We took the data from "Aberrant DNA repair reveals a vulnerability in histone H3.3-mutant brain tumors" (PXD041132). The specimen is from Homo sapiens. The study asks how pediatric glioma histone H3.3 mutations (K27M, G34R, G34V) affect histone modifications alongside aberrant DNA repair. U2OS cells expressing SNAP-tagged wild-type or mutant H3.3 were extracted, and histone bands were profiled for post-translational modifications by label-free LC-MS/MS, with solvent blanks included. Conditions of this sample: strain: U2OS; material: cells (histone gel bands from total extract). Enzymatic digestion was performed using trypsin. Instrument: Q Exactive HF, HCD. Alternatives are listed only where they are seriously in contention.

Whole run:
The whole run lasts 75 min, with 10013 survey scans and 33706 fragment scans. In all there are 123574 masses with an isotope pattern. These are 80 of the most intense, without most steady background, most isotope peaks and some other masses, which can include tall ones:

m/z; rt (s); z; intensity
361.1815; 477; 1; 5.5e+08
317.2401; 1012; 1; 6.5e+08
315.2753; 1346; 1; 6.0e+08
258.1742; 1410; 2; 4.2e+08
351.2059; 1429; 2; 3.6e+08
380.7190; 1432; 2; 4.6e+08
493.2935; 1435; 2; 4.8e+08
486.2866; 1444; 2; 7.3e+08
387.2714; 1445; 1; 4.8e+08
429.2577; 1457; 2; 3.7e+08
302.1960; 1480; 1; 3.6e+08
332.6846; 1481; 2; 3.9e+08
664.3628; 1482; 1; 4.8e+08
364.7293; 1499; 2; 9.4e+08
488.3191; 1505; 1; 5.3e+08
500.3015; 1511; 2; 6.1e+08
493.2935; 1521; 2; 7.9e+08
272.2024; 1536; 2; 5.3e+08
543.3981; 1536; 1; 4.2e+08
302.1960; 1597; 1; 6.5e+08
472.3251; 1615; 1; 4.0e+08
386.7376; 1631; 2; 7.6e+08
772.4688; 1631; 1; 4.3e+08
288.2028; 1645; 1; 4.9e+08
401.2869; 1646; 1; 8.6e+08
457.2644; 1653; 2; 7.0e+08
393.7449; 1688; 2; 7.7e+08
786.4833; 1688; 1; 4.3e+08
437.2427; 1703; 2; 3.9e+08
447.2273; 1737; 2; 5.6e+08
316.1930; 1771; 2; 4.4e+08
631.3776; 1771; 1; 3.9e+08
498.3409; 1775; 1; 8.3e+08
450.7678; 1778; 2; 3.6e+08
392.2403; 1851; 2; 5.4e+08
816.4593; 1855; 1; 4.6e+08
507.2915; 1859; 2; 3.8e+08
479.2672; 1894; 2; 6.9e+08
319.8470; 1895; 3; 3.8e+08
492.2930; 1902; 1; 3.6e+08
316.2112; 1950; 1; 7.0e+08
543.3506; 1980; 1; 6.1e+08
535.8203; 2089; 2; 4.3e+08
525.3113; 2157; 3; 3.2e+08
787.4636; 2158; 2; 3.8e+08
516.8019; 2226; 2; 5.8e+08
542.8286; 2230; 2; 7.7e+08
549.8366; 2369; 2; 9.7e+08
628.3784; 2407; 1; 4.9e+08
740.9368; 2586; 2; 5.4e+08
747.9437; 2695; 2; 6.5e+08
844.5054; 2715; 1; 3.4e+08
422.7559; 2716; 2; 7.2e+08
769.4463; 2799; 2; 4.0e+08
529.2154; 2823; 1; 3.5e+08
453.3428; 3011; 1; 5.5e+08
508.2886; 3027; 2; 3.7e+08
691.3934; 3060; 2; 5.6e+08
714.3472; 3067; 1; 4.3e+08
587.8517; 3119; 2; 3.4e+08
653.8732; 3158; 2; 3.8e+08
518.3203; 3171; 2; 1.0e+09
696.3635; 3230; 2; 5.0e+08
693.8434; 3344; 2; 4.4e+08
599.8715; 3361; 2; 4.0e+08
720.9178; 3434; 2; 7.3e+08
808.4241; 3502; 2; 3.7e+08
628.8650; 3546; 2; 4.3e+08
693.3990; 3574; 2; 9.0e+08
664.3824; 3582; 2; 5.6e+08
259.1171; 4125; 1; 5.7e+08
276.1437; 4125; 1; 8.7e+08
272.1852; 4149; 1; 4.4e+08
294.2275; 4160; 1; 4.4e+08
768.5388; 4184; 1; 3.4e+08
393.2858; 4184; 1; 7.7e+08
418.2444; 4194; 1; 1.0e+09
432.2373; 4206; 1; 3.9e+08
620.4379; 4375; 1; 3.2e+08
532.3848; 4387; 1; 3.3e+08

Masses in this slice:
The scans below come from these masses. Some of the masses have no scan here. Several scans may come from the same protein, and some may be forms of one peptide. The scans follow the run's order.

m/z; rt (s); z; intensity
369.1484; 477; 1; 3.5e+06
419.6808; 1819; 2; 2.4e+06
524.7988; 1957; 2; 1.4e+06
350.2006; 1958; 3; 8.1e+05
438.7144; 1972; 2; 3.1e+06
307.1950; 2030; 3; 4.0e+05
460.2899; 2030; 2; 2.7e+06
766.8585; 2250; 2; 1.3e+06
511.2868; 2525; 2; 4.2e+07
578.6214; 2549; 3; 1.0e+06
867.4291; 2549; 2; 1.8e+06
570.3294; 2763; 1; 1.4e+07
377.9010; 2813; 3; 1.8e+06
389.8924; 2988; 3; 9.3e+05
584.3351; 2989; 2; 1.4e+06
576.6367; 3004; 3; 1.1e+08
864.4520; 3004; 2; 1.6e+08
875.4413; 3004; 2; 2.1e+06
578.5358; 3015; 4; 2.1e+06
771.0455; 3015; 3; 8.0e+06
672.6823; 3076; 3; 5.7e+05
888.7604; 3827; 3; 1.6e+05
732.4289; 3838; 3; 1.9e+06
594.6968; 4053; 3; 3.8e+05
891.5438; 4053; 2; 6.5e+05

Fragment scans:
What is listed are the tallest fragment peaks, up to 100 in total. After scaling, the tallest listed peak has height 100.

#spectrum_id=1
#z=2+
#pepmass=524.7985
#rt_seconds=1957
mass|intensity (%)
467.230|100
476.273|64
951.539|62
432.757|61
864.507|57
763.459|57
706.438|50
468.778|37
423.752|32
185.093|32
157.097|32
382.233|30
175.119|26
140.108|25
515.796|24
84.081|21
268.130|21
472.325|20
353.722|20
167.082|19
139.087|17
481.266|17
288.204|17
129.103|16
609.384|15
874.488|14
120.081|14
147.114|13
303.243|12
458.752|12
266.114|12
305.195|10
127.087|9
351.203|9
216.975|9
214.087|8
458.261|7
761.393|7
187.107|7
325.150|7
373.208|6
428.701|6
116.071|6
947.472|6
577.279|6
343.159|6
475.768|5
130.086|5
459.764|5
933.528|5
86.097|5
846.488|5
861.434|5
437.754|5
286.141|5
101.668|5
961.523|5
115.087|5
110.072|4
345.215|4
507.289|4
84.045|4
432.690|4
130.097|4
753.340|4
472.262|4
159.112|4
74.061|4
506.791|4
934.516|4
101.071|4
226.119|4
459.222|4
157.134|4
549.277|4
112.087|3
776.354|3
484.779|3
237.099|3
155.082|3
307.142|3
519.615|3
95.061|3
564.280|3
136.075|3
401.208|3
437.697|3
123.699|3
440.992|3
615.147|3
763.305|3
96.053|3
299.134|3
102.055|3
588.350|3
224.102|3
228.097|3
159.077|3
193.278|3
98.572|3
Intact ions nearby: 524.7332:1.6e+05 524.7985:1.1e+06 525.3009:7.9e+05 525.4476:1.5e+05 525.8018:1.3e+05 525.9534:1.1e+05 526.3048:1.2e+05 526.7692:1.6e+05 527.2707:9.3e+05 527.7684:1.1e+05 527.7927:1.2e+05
Fragment annotation: y1 +R 175.119, y2 +L 288.204, y3 +K(+56.03) 472.325, y4 +H 609.384, y4^2 305.195, y5 +P 706.438, y5^2 353.722, y6 +G 763.459, y6^2 382.233, y7 +T 864.507, y7^2 432.757, y8 +S 951.539, y8^2 476.273, b2 +PS 185.093, b3 +T 286.141, b4 +G 343.159, b6 +PH 577.279, b7 +K(+56.03) 761.393, y7-H2O 846.488, y7-H2O^2 423.752, y8-H2O 933.528, y8-NH3 934.516, b2-H2O 167.082, b3-H2O 268.130, b4-H2O 325.150, a2 157.097, a6 549.277, parent-H2O^2 515.796, int. GP-CO 127.087, int. GP 155.082, int. TG 159.077, imm. T 74.061, imm. L/I 86.097, imm. H 110.072, imm. R-NH3 112.087
Best match: PSTGPHK(+56.03)LR - 90%
From: Small ribosomal subunit protein eS4, X isoform (RPS4X, P62701) (or a close relative)

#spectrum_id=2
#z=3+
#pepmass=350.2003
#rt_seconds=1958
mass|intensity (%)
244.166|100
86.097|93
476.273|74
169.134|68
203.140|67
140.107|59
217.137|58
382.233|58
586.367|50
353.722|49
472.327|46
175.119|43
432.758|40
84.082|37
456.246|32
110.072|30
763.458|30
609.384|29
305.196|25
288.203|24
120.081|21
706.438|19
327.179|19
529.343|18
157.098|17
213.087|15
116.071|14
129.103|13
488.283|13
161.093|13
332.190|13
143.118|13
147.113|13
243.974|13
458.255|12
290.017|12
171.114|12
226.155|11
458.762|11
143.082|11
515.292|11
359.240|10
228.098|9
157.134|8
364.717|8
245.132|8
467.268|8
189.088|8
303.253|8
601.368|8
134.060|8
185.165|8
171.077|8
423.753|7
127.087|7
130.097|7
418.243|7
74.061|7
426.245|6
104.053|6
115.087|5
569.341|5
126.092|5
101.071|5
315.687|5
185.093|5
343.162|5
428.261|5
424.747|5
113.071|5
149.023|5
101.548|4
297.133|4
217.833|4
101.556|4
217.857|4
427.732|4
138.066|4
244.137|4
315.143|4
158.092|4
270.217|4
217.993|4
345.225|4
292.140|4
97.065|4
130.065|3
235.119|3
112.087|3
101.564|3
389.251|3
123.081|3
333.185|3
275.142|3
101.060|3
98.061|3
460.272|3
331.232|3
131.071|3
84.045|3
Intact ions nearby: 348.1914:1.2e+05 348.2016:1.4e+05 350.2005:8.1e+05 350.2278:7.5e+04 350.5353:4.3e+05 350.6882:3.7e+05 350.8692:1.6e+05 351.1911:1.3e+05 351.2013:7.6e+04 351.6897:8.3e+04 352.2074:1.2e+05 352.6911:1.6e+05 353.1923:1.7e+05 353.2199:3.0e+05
Same neutral mass as scan 1, in a different charge state and at about the same time. Shared peaks include that scan's y4, y4^2, y5, y5^2, y6, y6^2, y7^2 and y8^2.
Fragment annotation: y1 +R 175.119, y2 +L 288.203, y3 +K(+56.03) 472.327, y4 +H 609.384, y4^2 305.196, y5 +P 706.438, y5^2 353.722, y6 +G 763.458, y6^2 382.233, y7^2 +T 432.758, y8^2 +S 476.273, b2 +PS 185.093, b4 +TG 343.162, y1-NH3 158.092, y7-H2O^2 423.753, y8-H2O^2 467.268, a2 157.098, int. GPH 292.140, imm. T 74.061, imm. L/I 86.097, imm. H 110.072, imm. R-NH3 112.087
Best match: PSTGPHK(+56.03)LR - 90%
From: Small ribosomal subunit protein eS4, X isoform (RPS4X, P62701) (or a close relative)

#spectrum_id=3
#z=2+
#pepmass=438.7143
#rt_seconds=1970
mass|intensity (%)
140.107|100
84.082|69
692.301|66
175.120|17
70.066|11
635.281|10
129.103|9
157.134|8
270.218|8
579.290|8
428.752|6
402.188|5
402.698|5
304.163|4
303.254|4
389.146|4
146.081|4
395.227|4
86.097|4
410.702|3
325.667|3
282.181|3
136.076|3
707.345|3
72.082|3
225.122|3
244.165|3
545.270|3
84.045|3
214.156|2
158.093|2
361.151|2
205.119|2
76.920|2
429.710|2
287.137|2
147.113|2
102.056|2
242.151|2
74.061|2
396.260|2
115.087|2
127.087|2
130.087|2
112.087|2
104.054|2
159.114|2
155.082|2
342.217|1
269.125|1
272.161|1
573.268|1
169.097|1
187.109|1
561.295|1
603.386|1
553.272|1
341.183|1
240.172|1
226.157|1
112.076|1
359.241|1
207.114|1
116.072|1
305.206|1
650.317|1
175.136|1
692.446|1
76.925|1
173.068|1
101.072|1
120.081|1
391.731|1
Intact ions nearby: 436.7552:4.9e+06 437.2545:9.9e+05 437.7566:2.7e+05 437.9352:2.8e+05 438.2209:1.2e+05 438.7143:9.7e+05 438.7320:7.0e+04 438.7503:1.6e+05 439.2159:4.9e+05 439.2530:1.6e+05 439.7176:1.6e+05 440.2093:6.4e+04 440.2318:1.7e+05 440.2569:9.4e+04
Fragment annotation: nothing assigned
Best match: unidentified

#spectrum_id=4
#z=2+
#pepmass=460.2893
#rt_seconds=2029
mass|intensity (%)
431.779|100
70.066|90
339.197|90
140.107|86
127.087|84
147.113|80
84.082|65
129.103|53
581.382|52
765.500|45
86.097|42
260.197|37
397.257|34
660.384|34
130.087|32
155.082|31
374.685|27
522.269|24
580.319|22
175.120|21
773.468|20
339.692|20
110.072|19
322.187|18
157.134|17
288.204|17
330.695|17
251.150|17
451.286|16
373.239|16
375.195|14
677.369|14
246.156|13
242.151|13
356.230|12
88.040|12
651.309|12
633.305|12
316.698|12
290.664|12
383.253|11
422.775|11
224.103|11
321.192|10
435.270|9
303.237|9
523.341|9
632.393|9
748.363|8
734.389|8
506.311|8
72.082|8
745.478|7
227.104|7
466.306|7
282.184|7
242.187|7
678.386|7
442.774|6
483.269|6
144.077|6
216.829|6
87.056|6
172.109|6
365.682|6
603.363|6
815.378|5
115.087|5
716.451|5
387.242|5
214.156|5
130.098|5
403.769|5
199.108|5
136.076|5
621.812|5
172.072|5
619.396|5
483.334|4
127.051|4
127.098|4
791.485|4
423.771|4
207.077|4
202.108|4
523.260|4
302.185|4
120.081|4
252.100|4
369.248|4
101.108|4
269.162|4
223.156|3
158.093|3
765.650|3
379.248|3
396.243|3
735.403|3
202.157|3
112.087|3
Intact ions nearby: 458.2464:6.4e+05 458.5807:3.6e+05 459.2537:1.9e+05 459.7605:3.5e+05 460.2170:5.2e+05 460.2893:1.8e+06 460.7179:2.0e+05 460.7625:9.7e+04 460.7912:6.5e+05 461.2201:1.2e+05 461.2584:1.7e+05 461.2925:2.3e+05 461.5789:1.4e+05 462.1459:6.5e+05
Fragment annotation: y1 +K 147.113, y2 +L 260.197, y3 +H 397.257, y4 +K(+56.03) 581.382, y5 +K(+56.03) 765.500, y5^2 383.253, y6^2 +P 431.779, b2 +GP 155.082, b5 +K(+56.03)K(+56.03)H 660.384, b5^2 330.695, b6 +L 773.468, b6^2 387.242, y1-H2O 129.103, y1-NH3 130.087, y2-H2O 242.187, y3-H2O 379.248, b3-H2O 321.192, a2 127.087, a5 632.393, a6 745.478, parent-H2O^2 451.286, int. HL-CO 223.156, int. HL 251.150, int. PK(+56.03) 282.184, int. K(+56.03)H 322.187, int. K(+56.03)K(+56.03) 369.248, int. K(+56.03)HL 435.270, int. PK(+56.03)K(+56.03) 466.306, int. K(+56.03)K(+56.03)H 506.311, int. PK(+56.03)K(+56.03)H 603.363, int. K(+56.03)K(+56.03)HL 619.396, int. PK(+56.03)K(+56.03)HL 716.451, imm. P 70.066, imm. K-NH3 84.082, imm. L/I 86.097, imm. K 101.108, imm. H 110.072
Best match: GPK(+56.03)K(+56.03)HLK - 90%
From: Small ribosomal subunit protein eS4, X isoform (RPS4X, P62701) (or a close relative)

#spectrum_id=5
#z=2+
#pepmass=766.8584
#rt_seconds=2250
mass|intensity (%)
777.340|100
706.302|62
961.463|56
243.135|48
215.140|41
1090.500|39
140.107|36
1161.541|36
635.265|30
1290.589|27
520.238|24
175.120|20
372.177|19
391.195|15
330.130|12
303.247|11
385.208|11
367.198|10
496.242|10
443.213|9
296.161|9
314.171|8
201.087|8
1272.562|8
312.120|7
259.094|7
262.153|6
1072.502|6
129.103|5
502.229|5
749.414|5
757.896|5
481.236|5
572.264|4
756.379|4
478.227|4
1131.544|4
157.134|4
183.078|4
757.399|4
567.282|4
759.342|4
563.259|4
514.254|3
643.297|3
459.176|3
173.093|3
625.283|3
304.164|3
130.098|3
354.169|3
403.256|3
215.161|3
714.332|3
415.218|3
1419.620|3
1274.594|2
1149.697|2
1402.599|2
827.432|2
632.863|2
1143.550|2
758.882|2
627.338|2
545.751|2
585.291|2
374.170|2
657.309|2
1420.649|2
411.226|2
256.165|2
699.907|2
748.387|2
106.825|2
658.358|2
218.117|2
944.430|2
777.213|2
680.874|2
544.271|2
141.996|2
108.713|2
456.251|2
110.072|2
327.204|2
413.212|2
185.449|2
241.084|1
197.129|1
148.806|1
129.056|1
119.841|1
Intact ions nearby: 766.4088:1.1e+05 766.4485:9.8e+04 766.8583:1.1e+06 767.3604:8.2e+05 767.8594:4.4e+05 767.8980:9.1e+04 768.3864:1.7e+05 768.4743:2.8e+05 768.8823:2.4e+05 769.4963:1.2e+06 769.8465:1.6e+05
Fragment annotation: y1 +R 175.120, y2 +E 304.164, y3 +S 391.195, y4 +E 520.238, y5 +D 635.265, y6 +A 706.302, y7 +A 777.340, y8 +K(+56.03) 961.463, y8^2 481.236, y9 +E 1090.500, y9^2 545.751, y10 +A 1161.541, y11 +E 1290.589, y12 +E 1419.620, b2 +LE 243.135, b3 +E 372.177, b4 +A 443.213, b5 +E 572.264, b6 +K(+56.03) 756.379, y3-NH3 374.170, y4-H2O 502.229, y8-NH3 944.430, y9-H2O 1072.502, y11-H2O 1272.562, y12-NH3 1402.599, b3-H2O 354.169, b10-NH3^2 563.259, a2 215.140, a4 415.218, int. EA-CO 173.093, int. EA-H2O 183.078, int. EA 201.087, int. EE-H2O 241.084, int. K(+56.03)A 256.165, int. EE 259.094, int. EK(+56.03)-H2O 296.161, int. EEA-H2O 312.120, int. EK(+56.03) 314.171, int. K(+56.03)AA 327.204, int. EEA 330.130, int. AEK(+56.03)-H2O 367.198, int. AEK(+56.03) 385.208, int. EEAE 459.176, int. EAEK(+56.03) 514.254
Best match: LEEAEK(+56.03)AADESER - 90%
From: Tropomyosin alpha-1 chain (TPM1, P09493) (or a close relative)

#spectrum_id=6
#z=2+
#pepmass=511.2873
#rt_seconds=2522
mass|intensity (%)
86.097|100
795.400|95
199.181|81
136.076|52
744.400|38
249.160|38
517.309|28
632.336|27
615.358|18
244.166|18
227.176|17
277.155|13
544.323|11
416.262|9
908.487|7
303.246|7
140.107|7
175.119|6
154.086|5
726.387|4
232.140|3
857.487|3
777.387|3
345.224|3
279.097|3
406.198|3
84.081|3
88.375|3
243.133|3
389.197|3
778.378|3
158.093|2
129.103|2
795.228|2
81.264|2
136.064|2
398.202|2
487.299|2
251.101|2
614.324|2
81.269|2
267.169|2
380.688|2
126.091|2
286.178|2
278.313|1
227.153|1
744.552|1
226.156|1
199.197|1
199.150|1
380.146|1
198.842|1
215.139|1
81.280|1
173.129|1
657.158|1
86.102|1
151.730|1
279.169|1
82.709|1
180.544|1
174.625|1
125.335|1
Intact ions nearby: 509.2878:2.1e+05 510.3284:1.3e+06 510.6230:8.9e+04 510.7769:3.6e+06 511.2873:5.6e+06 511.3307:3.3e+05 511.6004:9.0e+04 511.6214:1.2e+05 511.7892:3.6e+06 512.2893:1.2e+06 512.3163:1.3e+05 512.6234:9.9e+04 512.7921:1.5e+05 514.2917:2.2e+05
Fragment annotation: y1 +R 175.119, y2 +G 232.140, y3 +K(+56.03) 416.262, y4 +T 517.309, y5 +D 632.336, y6 +Y 795.400, y6^2 398.202, y7 +I 908.487, b2 +LI 227.176, y1-NH3 158.093, y5-H2O 614.324, y6-H2O 777.387, y6-NH3 778.378, y6-H2O^2 389.197, a2 199.181, int. IY-CO 249.160, int. YD-CO 251.101, int. IY 277.155, int. YD 279.097, int. TK(+56.03) 286.178, int. YDT 380.146, imm. L/I 86.097, imm. Y 136.076
Best match: LIYDTK(+56.03)GR - 90%
From: Small ribosomal subunit protein eS4, X isoform (RPS4X, P62701)

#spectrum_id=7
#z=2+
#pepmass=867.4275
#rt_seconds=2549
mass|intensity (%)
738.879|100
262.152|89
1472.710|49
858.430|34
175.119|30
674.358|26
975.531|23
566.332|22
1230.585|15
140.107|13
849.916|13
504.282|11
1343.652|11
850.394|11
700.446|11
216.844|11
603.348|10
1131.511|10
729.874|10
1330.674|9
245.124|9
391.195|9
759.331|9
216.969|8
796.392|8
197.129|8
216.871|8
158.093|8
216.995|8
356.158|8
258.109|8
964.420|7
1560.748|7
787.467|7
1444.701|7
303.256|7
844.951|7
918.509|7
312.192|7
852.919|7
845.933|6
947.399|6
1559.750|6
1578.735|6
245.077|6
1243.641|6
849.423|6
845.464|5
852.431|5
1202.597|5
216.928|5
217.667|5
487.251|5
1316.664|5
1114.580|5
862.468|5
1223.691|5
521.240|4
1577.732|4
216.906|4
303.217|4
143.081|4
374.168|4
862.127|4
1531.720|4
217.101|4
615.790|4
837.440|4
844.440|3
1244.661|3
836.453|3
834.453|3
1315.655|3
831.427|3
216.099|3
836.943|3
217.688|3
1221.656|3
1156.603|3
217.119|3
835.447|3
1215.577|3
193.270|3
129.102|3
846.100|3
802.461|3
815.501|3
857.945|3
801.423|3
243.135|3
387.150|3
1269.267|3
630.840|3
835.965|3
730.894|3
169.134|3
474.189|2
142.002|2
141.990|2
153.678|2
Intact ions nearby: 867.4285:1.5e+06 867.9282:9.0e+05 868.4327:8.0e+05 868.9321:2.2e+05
Fragment annotation: y1 +R 175.119, y2 +S 262.152, y3 +E 391.195, y4 +I 504.282, y5 +V 603.348, y6 +K(+56.03) 787.467, y7 +M 918.509, y8 +G 975.531, y10^2 +ER 630.840, y11^2 +S 674.358, y12^2 +E 738.879, y13^2 +D 796.392, b2 +AA 143.081, b3 +D 258.109, b4 +E 387.150, b5 +S 474.189, b7 +ER 759.331, b9 +GM 947.399, b10 +K(+56.03) 1131.511, b11 +V 1230.585, b11^2 615.790, b12 +I 1343.652, b13 +E 1472.710, b14 +S 1559.750, y1-NH3 158.093, y2-NH3 245.124, y3-NH3 374.168, y4-NH3 487.251, y10-NH3 1243.641, y11-NH3 1330.674, y12-H2O^2 729.874, parent-H2O^2 858.430, int. IE 243.135, int. DE 245.077, b14 iso1 1560.748
Best match: AADESERGMK(+56.03)VIESR - 90%
From: Tropomyosin alpha-1 chain (TPM1, P09493)

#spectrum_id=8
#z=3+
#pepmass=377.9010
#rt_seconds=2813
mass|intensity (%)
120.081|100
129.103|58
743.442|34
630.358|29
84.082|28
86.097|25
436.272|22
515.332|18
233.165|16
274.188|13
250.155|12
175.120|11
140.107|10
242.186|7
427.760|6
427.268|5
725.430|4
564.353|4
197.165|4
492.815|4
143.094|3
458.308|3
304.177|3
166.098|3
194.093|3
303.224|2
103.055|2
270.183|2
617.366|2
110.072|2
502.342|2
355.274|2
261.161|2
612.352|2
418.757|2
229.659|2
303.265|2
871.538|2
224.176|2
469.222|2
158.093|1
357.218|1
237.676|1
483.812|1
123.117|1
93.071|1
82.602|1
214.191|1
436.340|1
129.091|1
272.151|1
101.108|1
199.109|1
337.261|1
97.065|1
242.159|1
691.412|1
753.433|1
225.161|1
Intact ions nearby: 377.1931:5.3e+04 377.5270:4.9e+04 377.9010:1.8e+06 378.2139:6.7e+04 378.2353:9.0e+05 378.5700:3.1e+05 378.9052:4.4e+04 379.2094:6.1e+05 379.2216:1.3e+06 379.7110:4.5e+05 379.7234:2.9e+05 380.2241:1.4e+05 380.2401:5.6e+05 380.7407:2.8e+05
Fragment annotation: y1 +R 175.120, y2 +V 274.188, y3 +K(+56.03) 458.308, y3^2 229.659, y4 +G 515.332, y5 +D 630.358, y6 +I 743.442, y7 +K 871.538, y7^2 436.272, y8^2 +I 492.815, b2 +FI 261.161, b4 +KI 502.342, b5 +D 617.366, y1-NH3 158.093, y5-H2O 612.352, y6-H2O 725.430, y7-H2O^2 427.268, y7-NH3^2 427.760, y8-H2O^2 483.812, a2 233.165, int. IK-CO 214.191, int. IK 242.186, int. IKI 355.274, imm. K-NH3 84.082, imm. L/I 86.097, imm. K 101.108, imm. F 120.081
Best match: FIKIDGK(+56.03)VR - 45%; or FLKIDGK(+56.03)VR - 45%
Leucine and isoleucine cannot be told apart here.
From: Small ribosomal subunit protein eS4, X isoform (RPS4X, P62701) (or a close relative)

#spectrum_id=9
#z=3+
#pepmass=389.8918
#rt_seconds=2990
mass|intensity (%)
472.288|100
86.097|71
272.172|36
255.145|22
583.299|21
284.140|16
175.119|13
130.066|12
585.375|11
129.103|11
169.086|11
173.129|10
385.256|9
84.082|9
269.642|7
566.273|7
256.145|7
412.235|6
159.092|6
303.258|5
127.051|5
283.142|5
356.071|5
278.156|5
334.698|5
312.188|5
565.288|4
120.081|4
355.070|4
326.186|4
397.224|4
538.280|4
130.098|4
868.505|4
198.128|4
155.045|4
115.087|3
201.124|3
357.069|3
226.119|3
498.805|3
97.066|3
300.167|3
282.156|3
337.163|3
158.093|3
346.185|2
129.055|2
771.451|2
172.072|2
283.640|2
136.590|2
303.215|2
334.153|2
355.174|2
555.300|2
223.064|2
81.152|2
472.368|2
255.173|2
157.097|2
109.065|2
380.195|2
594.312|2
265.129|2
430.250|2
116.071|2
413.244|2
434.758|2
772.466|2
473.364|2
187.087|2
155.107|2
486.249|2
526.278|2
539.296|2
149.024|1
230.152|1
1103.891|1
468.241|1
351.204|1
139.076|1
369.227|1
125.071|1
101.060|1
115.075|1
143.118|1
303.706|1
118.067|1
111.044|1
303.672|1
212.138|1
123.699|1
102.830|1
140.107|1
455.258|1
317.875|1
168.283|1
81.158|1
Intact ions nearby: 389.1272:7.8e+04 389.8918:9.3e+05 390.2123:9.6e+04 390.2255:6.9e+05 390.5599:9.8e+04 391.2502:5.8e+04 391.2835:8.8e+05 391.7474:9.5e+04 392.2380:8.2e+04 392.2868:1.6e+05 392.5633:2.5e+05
Fragment annotation: y1 +R 175.119, y2 +P 272.172, y2^2 136.590, y3 +L 385.256, y4 +S 472.288, y5 +I 585.375, y6 +W 771.451, y7 +P 868.505, y7^2 434.758, y8^2 +K 498.805, b2 +GN 172.072, b3 +K 300.167, b4 +P 397.224, b5 +W 583.299, y1-NH3 158.093, y2-NH3 255.145, y4-NH3 455.258, b2-NH3 155.045, b3-H2O 282.156, b3-NH3 283.142, b4-NH3 380.195, b5-H2O 565.288, b5-NH3 566.273, b5-NH3^2 283.640, a4 369.227, int. IS-CO 173.129, int. IS 201.124, int. PW-CO 256.145, int. PW 284.140, int. KPW 412.235, int. NKPW 526.278, imm. K-NH3 84.082, imm. L/I 86.097, imm. W 159.092
Best match: GNKPWISLPR - 99%
From: Small ribosomal subunit protein eS4, X isoform (RPS4X, P62701) (or a close relative)

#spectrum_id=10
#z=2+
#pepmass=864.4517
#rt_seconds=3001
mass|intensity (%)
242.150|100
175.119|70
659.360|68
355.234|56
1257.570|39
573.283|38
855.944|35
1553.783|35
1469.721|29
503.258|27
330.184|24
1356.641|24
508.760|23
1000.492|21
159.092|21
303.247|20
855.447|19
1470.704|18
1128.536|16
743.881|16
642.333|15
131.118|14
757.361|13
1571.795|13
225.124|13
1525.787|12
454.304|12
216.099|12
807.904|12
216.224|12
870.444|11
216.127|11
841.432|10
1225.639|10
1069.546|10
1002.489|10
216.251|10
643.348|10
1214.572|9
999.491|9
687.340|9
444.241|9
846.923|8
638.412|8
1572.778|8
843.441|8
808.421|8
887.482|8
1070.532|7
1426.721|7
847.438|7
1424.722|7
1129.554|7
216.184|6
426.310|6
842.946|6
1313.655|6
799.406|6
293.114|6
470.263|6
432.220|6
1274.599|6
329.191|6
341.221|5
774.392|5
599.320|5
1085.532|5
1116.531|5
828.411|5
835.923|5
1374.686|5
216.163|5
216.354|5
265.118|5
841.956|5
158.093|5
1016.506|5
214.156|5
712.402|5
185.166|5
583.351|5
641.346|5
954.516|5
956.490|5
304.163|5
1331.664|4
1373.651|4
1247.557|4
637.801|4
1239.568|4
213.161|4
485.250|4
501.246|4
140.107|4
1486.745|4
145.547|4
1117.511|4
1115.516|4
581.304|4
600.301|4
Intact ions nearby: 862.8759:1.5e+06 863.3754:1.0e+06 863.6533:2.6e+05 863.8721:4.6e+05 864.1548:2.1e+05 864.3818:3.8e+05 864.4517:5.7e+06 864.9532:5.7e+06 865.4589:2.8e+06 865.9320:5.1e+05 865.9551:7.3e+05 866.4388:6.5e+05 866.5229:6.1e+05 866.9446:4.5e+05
Fragment annotation: y1 +R 175.119, y2 +E 304.163, y3 +Q 432.220, y4 +A 503.258, y5 +R 659.360, y6 +D 774.392, y7 +L 887.482, y7^2 444.241, y8 +E 1016.506, y8^2 508.760, y9^2 +E 573.283, y10 +E 1274.599, y10^2 637.801, y11 +V 1373.651, y11^2 687.340, y12 +L 1486.745, y12^2 743.881, y13^2 +Q 807.904, b2 +IQ 242.150, b3 +L 355.234, b4 +V 454.304, b5 +E 583.351, b7 +EE 841.432, b8 +L 954.516, b9 +D 1069.546, b10 +R 1225.639, b12 +AQ 1424.722, b13 +E 1553.783, y1-NH3 158.093, y4-H2O 485.250, y5-H2O 641.346, y5-NH3 642.333, y6-NH3 757.361, y7-NH3 870.444, y8-NH3 999.491, y9-NH3 1128.536, y10-NH3 1257.570, y11-NH3 1356.641, y12-NH3 1469.721, y13-NH3^2 799.406, b2-NH3 225.124, a2 214.156, a4 426.310, a13 1525.787, parent-H2O^2 855.447, parent-NH3^2 855.944, int. LV-CO 185.166, int. LV 213.161, int. QLV 341.221, int. QLVE 470.263
Best match: IQLVEEELDRAQER - 99%
From: Tropomyosin alpha-1 chain (TPM1, P09493) (or a close relative)

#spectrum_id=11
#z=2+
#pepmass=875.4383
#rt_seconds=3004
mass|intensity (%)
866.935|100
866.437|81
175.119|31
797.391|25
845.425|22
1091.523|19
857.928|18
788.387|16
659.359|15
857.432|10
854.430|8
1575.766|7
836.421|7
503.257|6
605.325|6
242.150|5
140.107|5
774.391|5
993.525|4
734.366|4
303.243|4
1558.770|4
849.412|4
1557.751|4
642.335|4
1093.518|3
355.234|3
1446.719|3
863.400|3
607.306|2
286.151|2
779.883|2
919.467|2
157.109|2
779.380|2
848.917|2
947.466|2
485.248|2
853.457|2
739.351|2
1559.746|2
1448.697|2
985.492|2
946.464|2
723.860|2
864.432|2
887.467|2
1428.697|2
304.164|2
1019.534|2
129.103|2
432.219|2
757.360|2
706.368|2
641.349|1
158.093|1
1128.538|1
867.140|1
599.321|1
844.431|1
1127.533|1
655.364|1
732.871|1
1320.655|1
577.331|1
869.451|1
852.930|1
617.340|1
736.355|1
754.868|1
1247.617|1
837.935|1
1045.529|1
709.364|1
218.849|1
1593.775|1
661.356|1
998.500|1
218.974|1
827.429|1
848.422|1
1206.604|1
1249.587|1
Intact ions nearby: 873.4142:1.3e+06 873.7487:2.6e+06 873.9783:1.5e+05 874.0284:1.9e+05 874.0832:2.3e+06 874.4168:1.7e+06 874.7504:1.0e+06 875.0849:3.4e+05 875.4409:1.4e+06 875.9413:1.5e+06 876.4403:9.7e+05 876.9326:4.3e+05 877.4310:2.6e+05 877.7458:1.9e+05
Against scan 10, the neutral mass is about 21.97 Da heavier. Shared peaks include scan 10's b3, y1, y2, y3, y4, y5, y6 and y7. Shifted by that mass: that scan's b5 to 605.325, b7 to 863.400, b9 to 1091.523, b10 to 1247.617, b12 to 1446.719.
Fragment annotation: y1 +R 175.119, y2 +E 304.164, y3 +Q 432.219, y4 +A 503.257, y5 +R 659.359, y6 +D 774.391, y7 +L 887.467, y12^2 754.868, b2 +IQ 242.150, b3 +L 355.234, b5 +VE(+21.98) 605.325, b6 +E 734.366, b7 +E 863.400, b9 +LD 1091.523, b10 +R 1247.617, b12 +AQ 1446.719, b12^2 723.860, b13 +E 1575.766, b13^2 788.387, y1-H2O 157.109, y1-NH3 158.093, y2-H2O 286.151, y4-H2O 485.248, y5-H2O 641.349, y5-NH3 642.335, y6-NH3 757.360, y7-H2O 869.451, y8-H2O 998.500, y9-H2O 1127.533, y9-NH3 1128.538, b12-H2O 1428.697, b13-H2O 1557.751, b13-H2O^2 779.380, b13-NH3^2 779.883, a5 577.331, parent-H2O^2 866.437, parent-NH3^2 866.935
Best match: IQLVEEELDRAQER with a sodium ion in place of a proton (+21.982 Da) (unlocalised) - 90%
From: Tropomyosin alpha-1 chain (TPM1, P09493) (or a close relative)

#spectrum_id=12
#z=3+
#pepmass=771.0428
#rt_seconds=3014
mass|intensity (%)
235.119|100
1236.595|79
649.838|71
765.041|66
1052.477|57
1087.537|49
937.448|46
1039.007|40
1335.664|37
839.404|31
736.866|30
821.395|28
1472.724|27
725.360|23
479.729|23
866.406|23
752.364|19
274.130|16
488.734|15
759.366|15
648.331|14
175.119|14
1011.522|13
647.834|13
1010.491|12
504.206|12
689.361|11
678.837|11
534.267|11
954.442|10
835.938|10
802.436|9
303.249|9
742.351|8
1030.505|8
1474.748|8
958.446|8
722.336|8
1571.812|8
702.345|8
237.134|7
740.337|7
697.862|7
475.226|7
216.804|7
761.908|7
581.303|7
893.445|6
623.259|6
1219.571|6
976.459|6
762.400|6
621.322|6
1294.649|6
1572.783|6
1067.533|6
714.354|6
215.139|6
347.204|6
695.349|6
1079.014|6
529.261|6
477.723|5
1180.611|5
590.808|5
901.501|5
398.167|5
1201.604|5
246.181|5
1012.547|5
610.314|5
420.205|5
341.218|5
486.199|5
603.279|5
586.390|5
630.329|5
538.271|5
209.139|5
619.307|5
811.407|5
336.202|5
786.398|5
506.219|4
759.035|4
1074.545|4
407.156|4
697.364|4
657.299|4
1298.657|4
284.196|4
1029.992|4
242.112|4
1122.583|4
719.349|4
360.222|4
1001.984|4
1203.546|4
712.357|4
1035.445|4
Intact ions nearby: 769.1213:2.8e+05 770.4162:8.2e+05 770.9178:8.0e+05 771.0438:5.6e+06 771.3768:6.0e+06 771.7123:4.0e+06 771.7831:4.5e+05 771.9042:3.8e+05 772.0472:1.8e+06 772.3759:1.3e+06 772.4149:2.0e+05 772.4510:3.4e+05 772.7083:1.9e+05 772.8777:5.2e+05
Fragment annotation: y1 +R 175.119, y3 +AT 347.204, y5 +SF 581.303, y6 +N 695.349, y7 +G 752.364, y8 +N 866.406, y9 +A 937.448, y10 +D 1052.477, y11 +K(+56.03) 1236.595, y12 +V 1335.664, y13 +H 1472.724, y13^2 736.866, y14^2 +V 786.398, y15^2 +V 835.938, y16^2 +D 893.445, y18^2 +SF 1010.491, y19^2 +G 1039.007, y20^2 +P 1087.537, y20^3 725.360, b2 +HP 235.119, b7 740.337, b8 +V 839.404, b8^2 420.205, b9 +H 976.459, b9^2 488.734, b10^2 +V 538.271, b11^2 +K(+56.03) 630.329, y10-NH3 1035.445, y11-NH3 1219.571, y18-NH3^2 1001.984, y19-H2O^2 1029.992, y19-NH3^2 1030.505, y20-NH3^2 1079.014, b3-H2O 274.130, b6-H2O 623.259, b8-H2O 821.395, b9-H2O 958.446, b9-H2O^2 479.729, b10-H2O^2 529.261, b11-H2O^2 621.322, b12-H2O^2 678.837, b13-H2O^2 714.354, a8 811.407, parent-H2O^3 765.041, int. VH-CO 209.139, int. VH 237.134, int. PGS 242.112, int. VK(+56.03) 284.196, int. VVH 336.202, int. GSFD 407.156, int. PGSFD 504.206, int. PGSFDV 603.279
Best match: HPGSFDVVHVK(+56.03)DANGNSFATR - 90%
From: Small ribosomal subunit protein eS4, X isoform (RPS4X, P62701) (or a close relative)

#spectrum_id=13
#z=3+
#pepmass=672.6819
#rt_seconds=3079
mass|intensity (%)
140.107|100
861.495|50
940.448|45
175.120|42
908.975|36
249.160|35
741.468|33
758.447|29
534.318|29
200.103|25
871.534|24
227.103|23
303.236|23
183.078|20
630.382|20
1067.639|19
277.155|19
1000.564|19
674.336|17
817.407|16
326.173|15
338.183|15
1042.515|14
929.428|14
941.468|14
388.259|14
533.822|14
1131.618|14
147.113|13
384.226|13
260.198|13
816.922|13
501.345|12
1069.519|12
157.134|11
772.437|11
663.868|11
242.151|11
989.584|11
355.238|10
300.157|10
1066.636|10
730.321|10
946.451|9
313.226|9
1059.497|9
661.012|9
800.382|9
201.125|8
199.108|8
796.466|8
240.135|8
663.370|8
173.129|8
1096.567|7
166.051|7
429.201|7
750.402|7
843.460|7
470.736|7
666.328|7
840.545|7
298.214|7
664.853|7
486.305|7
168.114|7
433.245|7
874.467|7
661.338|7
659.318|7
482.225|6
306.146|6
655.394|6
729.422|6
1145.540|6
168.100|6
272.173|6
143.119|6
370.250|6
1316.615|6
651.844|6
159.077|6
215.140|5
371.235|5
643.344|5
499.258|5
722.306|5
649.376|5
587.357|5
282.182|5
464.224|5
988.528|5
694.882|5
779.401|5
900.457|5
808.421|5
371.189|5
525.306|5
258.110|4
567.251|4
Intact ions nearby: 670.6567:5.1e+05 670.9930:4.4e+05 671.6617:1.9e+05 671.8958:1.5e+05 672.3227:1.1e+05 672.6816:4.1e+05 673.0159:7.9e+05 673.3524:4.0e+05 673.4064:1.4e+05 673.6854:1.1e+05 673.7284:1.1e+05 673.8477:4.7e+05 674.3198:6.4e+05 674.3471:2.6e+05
Fragment annotation: y1 +K 147.113, y2 +L 260.198, y3 +Q 388.259, y4 +I 501.345, y5 +E 630.382, y6 +Q 758.447, y7 +I 871.534, y8 +E 1000.564, y9 +M 1131.618, y11^2 +EK 694.882, y13^2 +DE 816.922, y14^2 +K(+56.03) 908.975, b2 +AQ 200.103, b3 +K(+56.03) 384.226, b4 +D 499.258, b9 1145.540, y3-H2O 370.250, y3-NH3 371.235, y12-H2O^2 750.402, y14-NH3^2 900.457, b2-NH3 183.078, b4-NH3 482.225, int. IQL 355.238, int. K(+56.03)DE 429.201
Best match: AQK(+56.03)DEEKMEIQEIQLK - 90%
From: Tropomyosin alpha-1 chain (TPM1, P09493)

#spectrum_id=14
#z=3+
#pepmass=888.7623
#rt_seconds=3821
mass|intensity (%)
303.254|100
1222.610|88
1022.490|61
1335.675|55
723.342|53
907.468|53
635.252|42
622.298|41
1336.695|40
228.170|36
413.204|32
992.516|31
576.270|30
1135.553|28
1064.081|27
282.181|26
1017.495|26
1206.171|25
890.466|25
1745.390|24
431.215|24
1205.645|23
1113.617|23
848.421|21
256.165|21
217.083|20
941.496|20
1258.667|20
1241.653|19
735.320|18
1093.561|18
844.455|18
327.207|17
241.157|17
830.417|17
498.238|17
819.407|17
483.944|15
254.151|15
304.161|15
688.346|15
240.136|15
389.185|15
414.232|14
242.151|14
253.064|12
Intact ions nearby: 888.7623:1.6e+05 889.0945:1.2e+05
Fragment annotation: y5 622.298, y6 +T 723.342, y7 +K(+56.03) 907.468, y8 +D 1022.490, y10 +SI 1222.610, y11 +I 1335.675, b2 +TD 217.083, b4 +IT 431.215, b4-H2O 413.204, b5-H2O 576.270, int. YPAG 389.185, int. PAGFM(+15.99)D 635.252
Best match: TDITYPAGFM(+15.99)DVISIDK(+56.03)TGENFR selected as M+2 - 40%; or something unlisted - 60%
From: Small ribosomal subunit protein eS4, X isoform (RPS4X, P62701), if the peptide is right

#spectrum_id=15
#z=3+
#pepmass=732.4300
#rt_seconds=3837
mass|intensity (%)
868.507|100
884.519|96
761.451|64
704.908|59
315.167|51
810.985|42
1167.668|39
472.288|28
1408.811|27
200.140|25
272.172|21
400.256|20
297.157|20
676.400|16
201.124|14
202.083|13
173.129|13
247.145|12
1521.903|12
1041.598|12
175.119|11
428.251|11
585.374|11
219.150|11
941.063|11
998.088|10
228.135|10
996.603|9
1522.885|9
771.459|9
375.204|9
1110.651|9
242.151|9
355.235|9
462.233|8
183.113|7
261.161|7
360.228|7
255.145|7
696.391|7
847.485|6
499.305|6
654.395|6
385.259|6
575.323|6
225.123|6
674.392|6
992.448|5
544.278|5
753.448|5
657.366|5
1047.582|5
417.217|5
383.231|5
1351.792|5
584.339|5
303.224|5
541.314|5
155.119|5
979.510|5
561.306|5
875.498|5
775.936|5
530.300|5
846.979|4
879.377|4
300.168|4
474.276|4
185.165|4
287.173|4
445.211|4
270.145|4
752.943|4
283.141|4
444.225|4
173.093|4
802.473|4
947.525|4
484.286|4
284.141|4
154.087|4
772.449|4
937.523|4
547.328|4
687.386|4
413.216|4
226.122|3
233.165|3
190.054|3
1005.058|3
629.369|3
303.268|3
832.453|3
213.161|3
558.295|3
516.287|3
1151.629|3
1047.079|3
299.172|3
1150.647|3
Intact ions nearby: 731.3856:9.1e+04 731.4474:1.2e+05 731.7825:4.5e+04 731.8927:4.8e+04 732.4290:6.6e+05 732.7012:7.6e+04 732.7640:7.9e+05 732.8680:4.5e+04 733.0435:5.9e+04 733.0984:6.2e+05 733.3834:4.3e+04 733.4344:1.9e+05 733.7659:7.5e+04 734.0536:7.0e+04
Compared with scan 9, the neutral mass is about 1027.61 Da heavier. The peaks in common include that scan's y1, y2, y3, y4, y5, y6 and y7.
Fragment annotation: y1 +R 175.119, y2 +P 272.172, y3 +L 385.259, y4 +S 472.288, y5 +I 585.374, y6 +W 771.459, y7 +P 868.507, y8 +K 996.603, y9 +N 1110.651, y10 +G 1167.668, y10^2 584.339, y11 +K(+56.03) 1351.792, y11^2 676.400, y12 +G 1408.811, y12^2 704.908, y13 +I 1521.903, y13^2 761.451, y14^2 +V 810.985, y15^2 +F 884.519, y16^2 +I 941.063, y17^2 +N 998.088, y18^2 +S 1041.598, b2 +LS 201.124, b3 +N 315.167, b4 +I 428.251, b5 +F 575.323, b6 +V 674.392, y2-NH3 255.145, y4-NH3^2 228.135, y6-H2O 753.448, y10-NH3 1150.647, y12-NH3^2 696.391, y13-NH3^2 752.943, y14-NH3^2 802.473, b2-H2O 183.113, b3-H2O 297.157, b5-NH3 558.295, b6-NH3 657.366, a2 173.129, a3 287.173, a4 400.256, a5 547.328, int. VI-CO 185.165, int. SN 202.083, int. VI 213.161, int. FV-CO 219.150, int. IF-CO 233.165, int. GK(+56.03) 242.151, int. FV 247.145, int. IF 261.161, int. PW 284.141, int. GK(+56.03)G 299.172, int. GNK 300.168, int. IGK(+56.03) 355.235, int. IFV 360.228, int. NIF 375.204, int. GK(+56.03)GN 413.216, int. SNIF 462.233, int. NIFV 474.276, int. K(+56.03)GNK 484.286
Best match: LSNIFVIGK(+56.03)GNKPWISLPR - 90%
From: Small ribosomal subunit protein eS4, X isoform (RPS4X, P62701)

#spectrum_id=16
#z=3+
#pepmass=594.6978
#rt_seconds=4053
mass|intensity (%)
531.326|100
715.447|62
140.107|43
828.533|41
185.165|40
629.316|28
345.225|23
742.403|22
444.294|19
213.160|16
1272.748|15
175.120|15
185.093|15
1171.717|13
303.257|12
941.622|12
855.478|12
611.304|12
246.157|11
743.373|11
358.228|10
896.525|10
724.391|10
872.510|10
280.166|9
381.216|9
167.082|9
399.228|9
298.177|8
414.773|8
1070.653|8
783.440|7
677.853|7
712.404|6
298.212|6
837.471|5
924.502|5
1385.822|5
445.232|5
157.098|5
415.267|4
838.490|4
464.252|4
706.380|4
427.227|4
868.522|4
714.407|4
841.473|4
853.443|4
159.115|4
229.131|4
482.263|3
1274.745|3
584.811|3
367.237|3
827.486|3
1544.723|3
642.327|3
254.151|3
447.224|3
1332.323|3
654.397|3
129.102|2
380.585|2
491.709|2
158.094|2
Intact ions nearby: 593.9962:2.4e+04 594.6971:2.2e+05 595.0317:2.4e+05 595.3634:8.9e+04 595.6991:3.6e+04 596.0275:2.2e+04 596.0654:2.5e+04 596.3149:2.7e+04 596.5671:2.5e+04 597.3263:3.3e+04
Fragment annotation: y1 +R 175.120, y2 +A 246.157, y3 +V 345.225, y4 +V 444.294, y5 +S 531.326, y6 +K(+56.03) 715.447, y6^2 358.228, y7 +L 828.533, y7^2 414.773, y8 +I 941.622, y9 +E 1070.653, y10 +T 1171.717, y11 +T 1272.748, b2 +VL 213.160, b8 841.473, y1-NH3 158.094, y2-NH3 229.131, a2 185.165, int. PS-CO 157.098, int. PS-H2O 167.082, int. PS 185.093, int. LPS-H2O 280.166, int. LPS 298.177, int. LK(+56.03) 298.212, int. PSIT 399.228, int. ITTE 445.232, int. PSITTE 629.316
Best match: VLPSITTEILK(+56.03)SVVAR - 90%
From: Prohibitin 1 (PHB1, P35232)

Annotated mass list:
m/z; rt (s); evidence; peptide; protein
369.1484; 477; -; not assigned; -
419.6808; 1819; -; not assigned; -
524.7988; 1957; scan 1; PSTGPHK(+56.03)LR; RPS4X (or a close relative)
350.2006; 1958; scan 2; PSTGPHK(+56.03)LR; RPS4X (or a close relative)
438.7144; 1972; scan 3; not assigned; -
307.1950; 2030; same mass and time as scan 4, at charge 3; GPK(+56.03)K(+56.03)HLK; RPS4X (or a close relative)
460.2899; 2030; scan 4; GPK(+56.03)K(+56.03)HLK; RPS4X (or a close relative)
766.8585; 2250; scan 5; LEEAEK(+56.03)AADESER; TPM1 (or a close relative)
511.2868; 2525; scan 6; LIYDTK(+56.03)GR; RPS4X
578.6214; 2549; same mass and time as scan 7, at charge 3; AADESERGMK(+56.03)VIESR; TPM1
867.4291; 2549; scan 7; AADESERGMK(+56.03)VIESR; TPM1
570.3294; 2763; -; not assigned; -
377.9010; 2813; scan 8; FIKIDGK(+56.03)VR (I or L uncertain); RPS4X (or a close relative)
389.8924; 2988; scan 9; GNKPWISLPR; RPS4X (or a close relative)
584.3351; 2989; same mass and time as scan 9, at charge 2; GNKPWISLPR; RPS4X (or a close relative)
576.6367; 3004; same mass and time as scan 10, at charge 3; IQLVEEELDRAQER; TPM1 (or a close relative)
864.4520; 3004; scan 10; IQLVEEELDRAQER; TPM1 (or a close relative)
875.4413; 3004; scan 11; IQLVEEELDRAQER plus a sodium ion in place of a proton (+21.982 Da), site not determined; TPM1 (or a close relative)
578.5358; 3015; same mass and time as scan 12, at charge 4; HPGSFDVVHVK(+56.03)DANGNSFATR; RPS4X (or a close relative)
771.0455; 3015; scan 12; HPGSFDVVHVK(+56.03)DANGNSFATR; RPS4X (or a close relative)
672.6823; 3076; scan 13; AQK(+56.03)DEEKMEIQEIQLK; TPM1
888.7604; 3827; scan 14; TDITYPAGFM(+15.99)DVISIDK(+56.03)TGENFR selected as M+2 (only a guess); RPS4X, if the peptide is right
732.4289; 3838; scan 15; LSNIFVIGK(+56.03)GNKPWISLPR; RPS4X
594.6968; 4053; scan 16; VLPSITTEILK(+56.03)SVVAR; PHB1
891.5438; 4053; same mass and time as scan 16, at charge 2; VLPSITTEILK(+56.03)SVVAR; PHB1

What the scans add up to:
- Scans 1, 2, 4, 6, 8, 9, 12 and 15: 7 peptides of Small ribosomal subunit protein eS4, X isoform (RPS4X, P62701). These scans cover residues 4-10, 31-39, 69-77, 101-108 and 201-240 of its 263 residues. 5 of the peptides could also come from a close relative. Scan 14 may belong here too.
- Scans 5, 7, 10, 11 and 13: 4 peptides of Tropomyosin alpha-1 chain (TPM1, P09493). These scans cover residues 92-105 and 113-149 of its 284 residues. 2 of the peptides could also come from a close relative.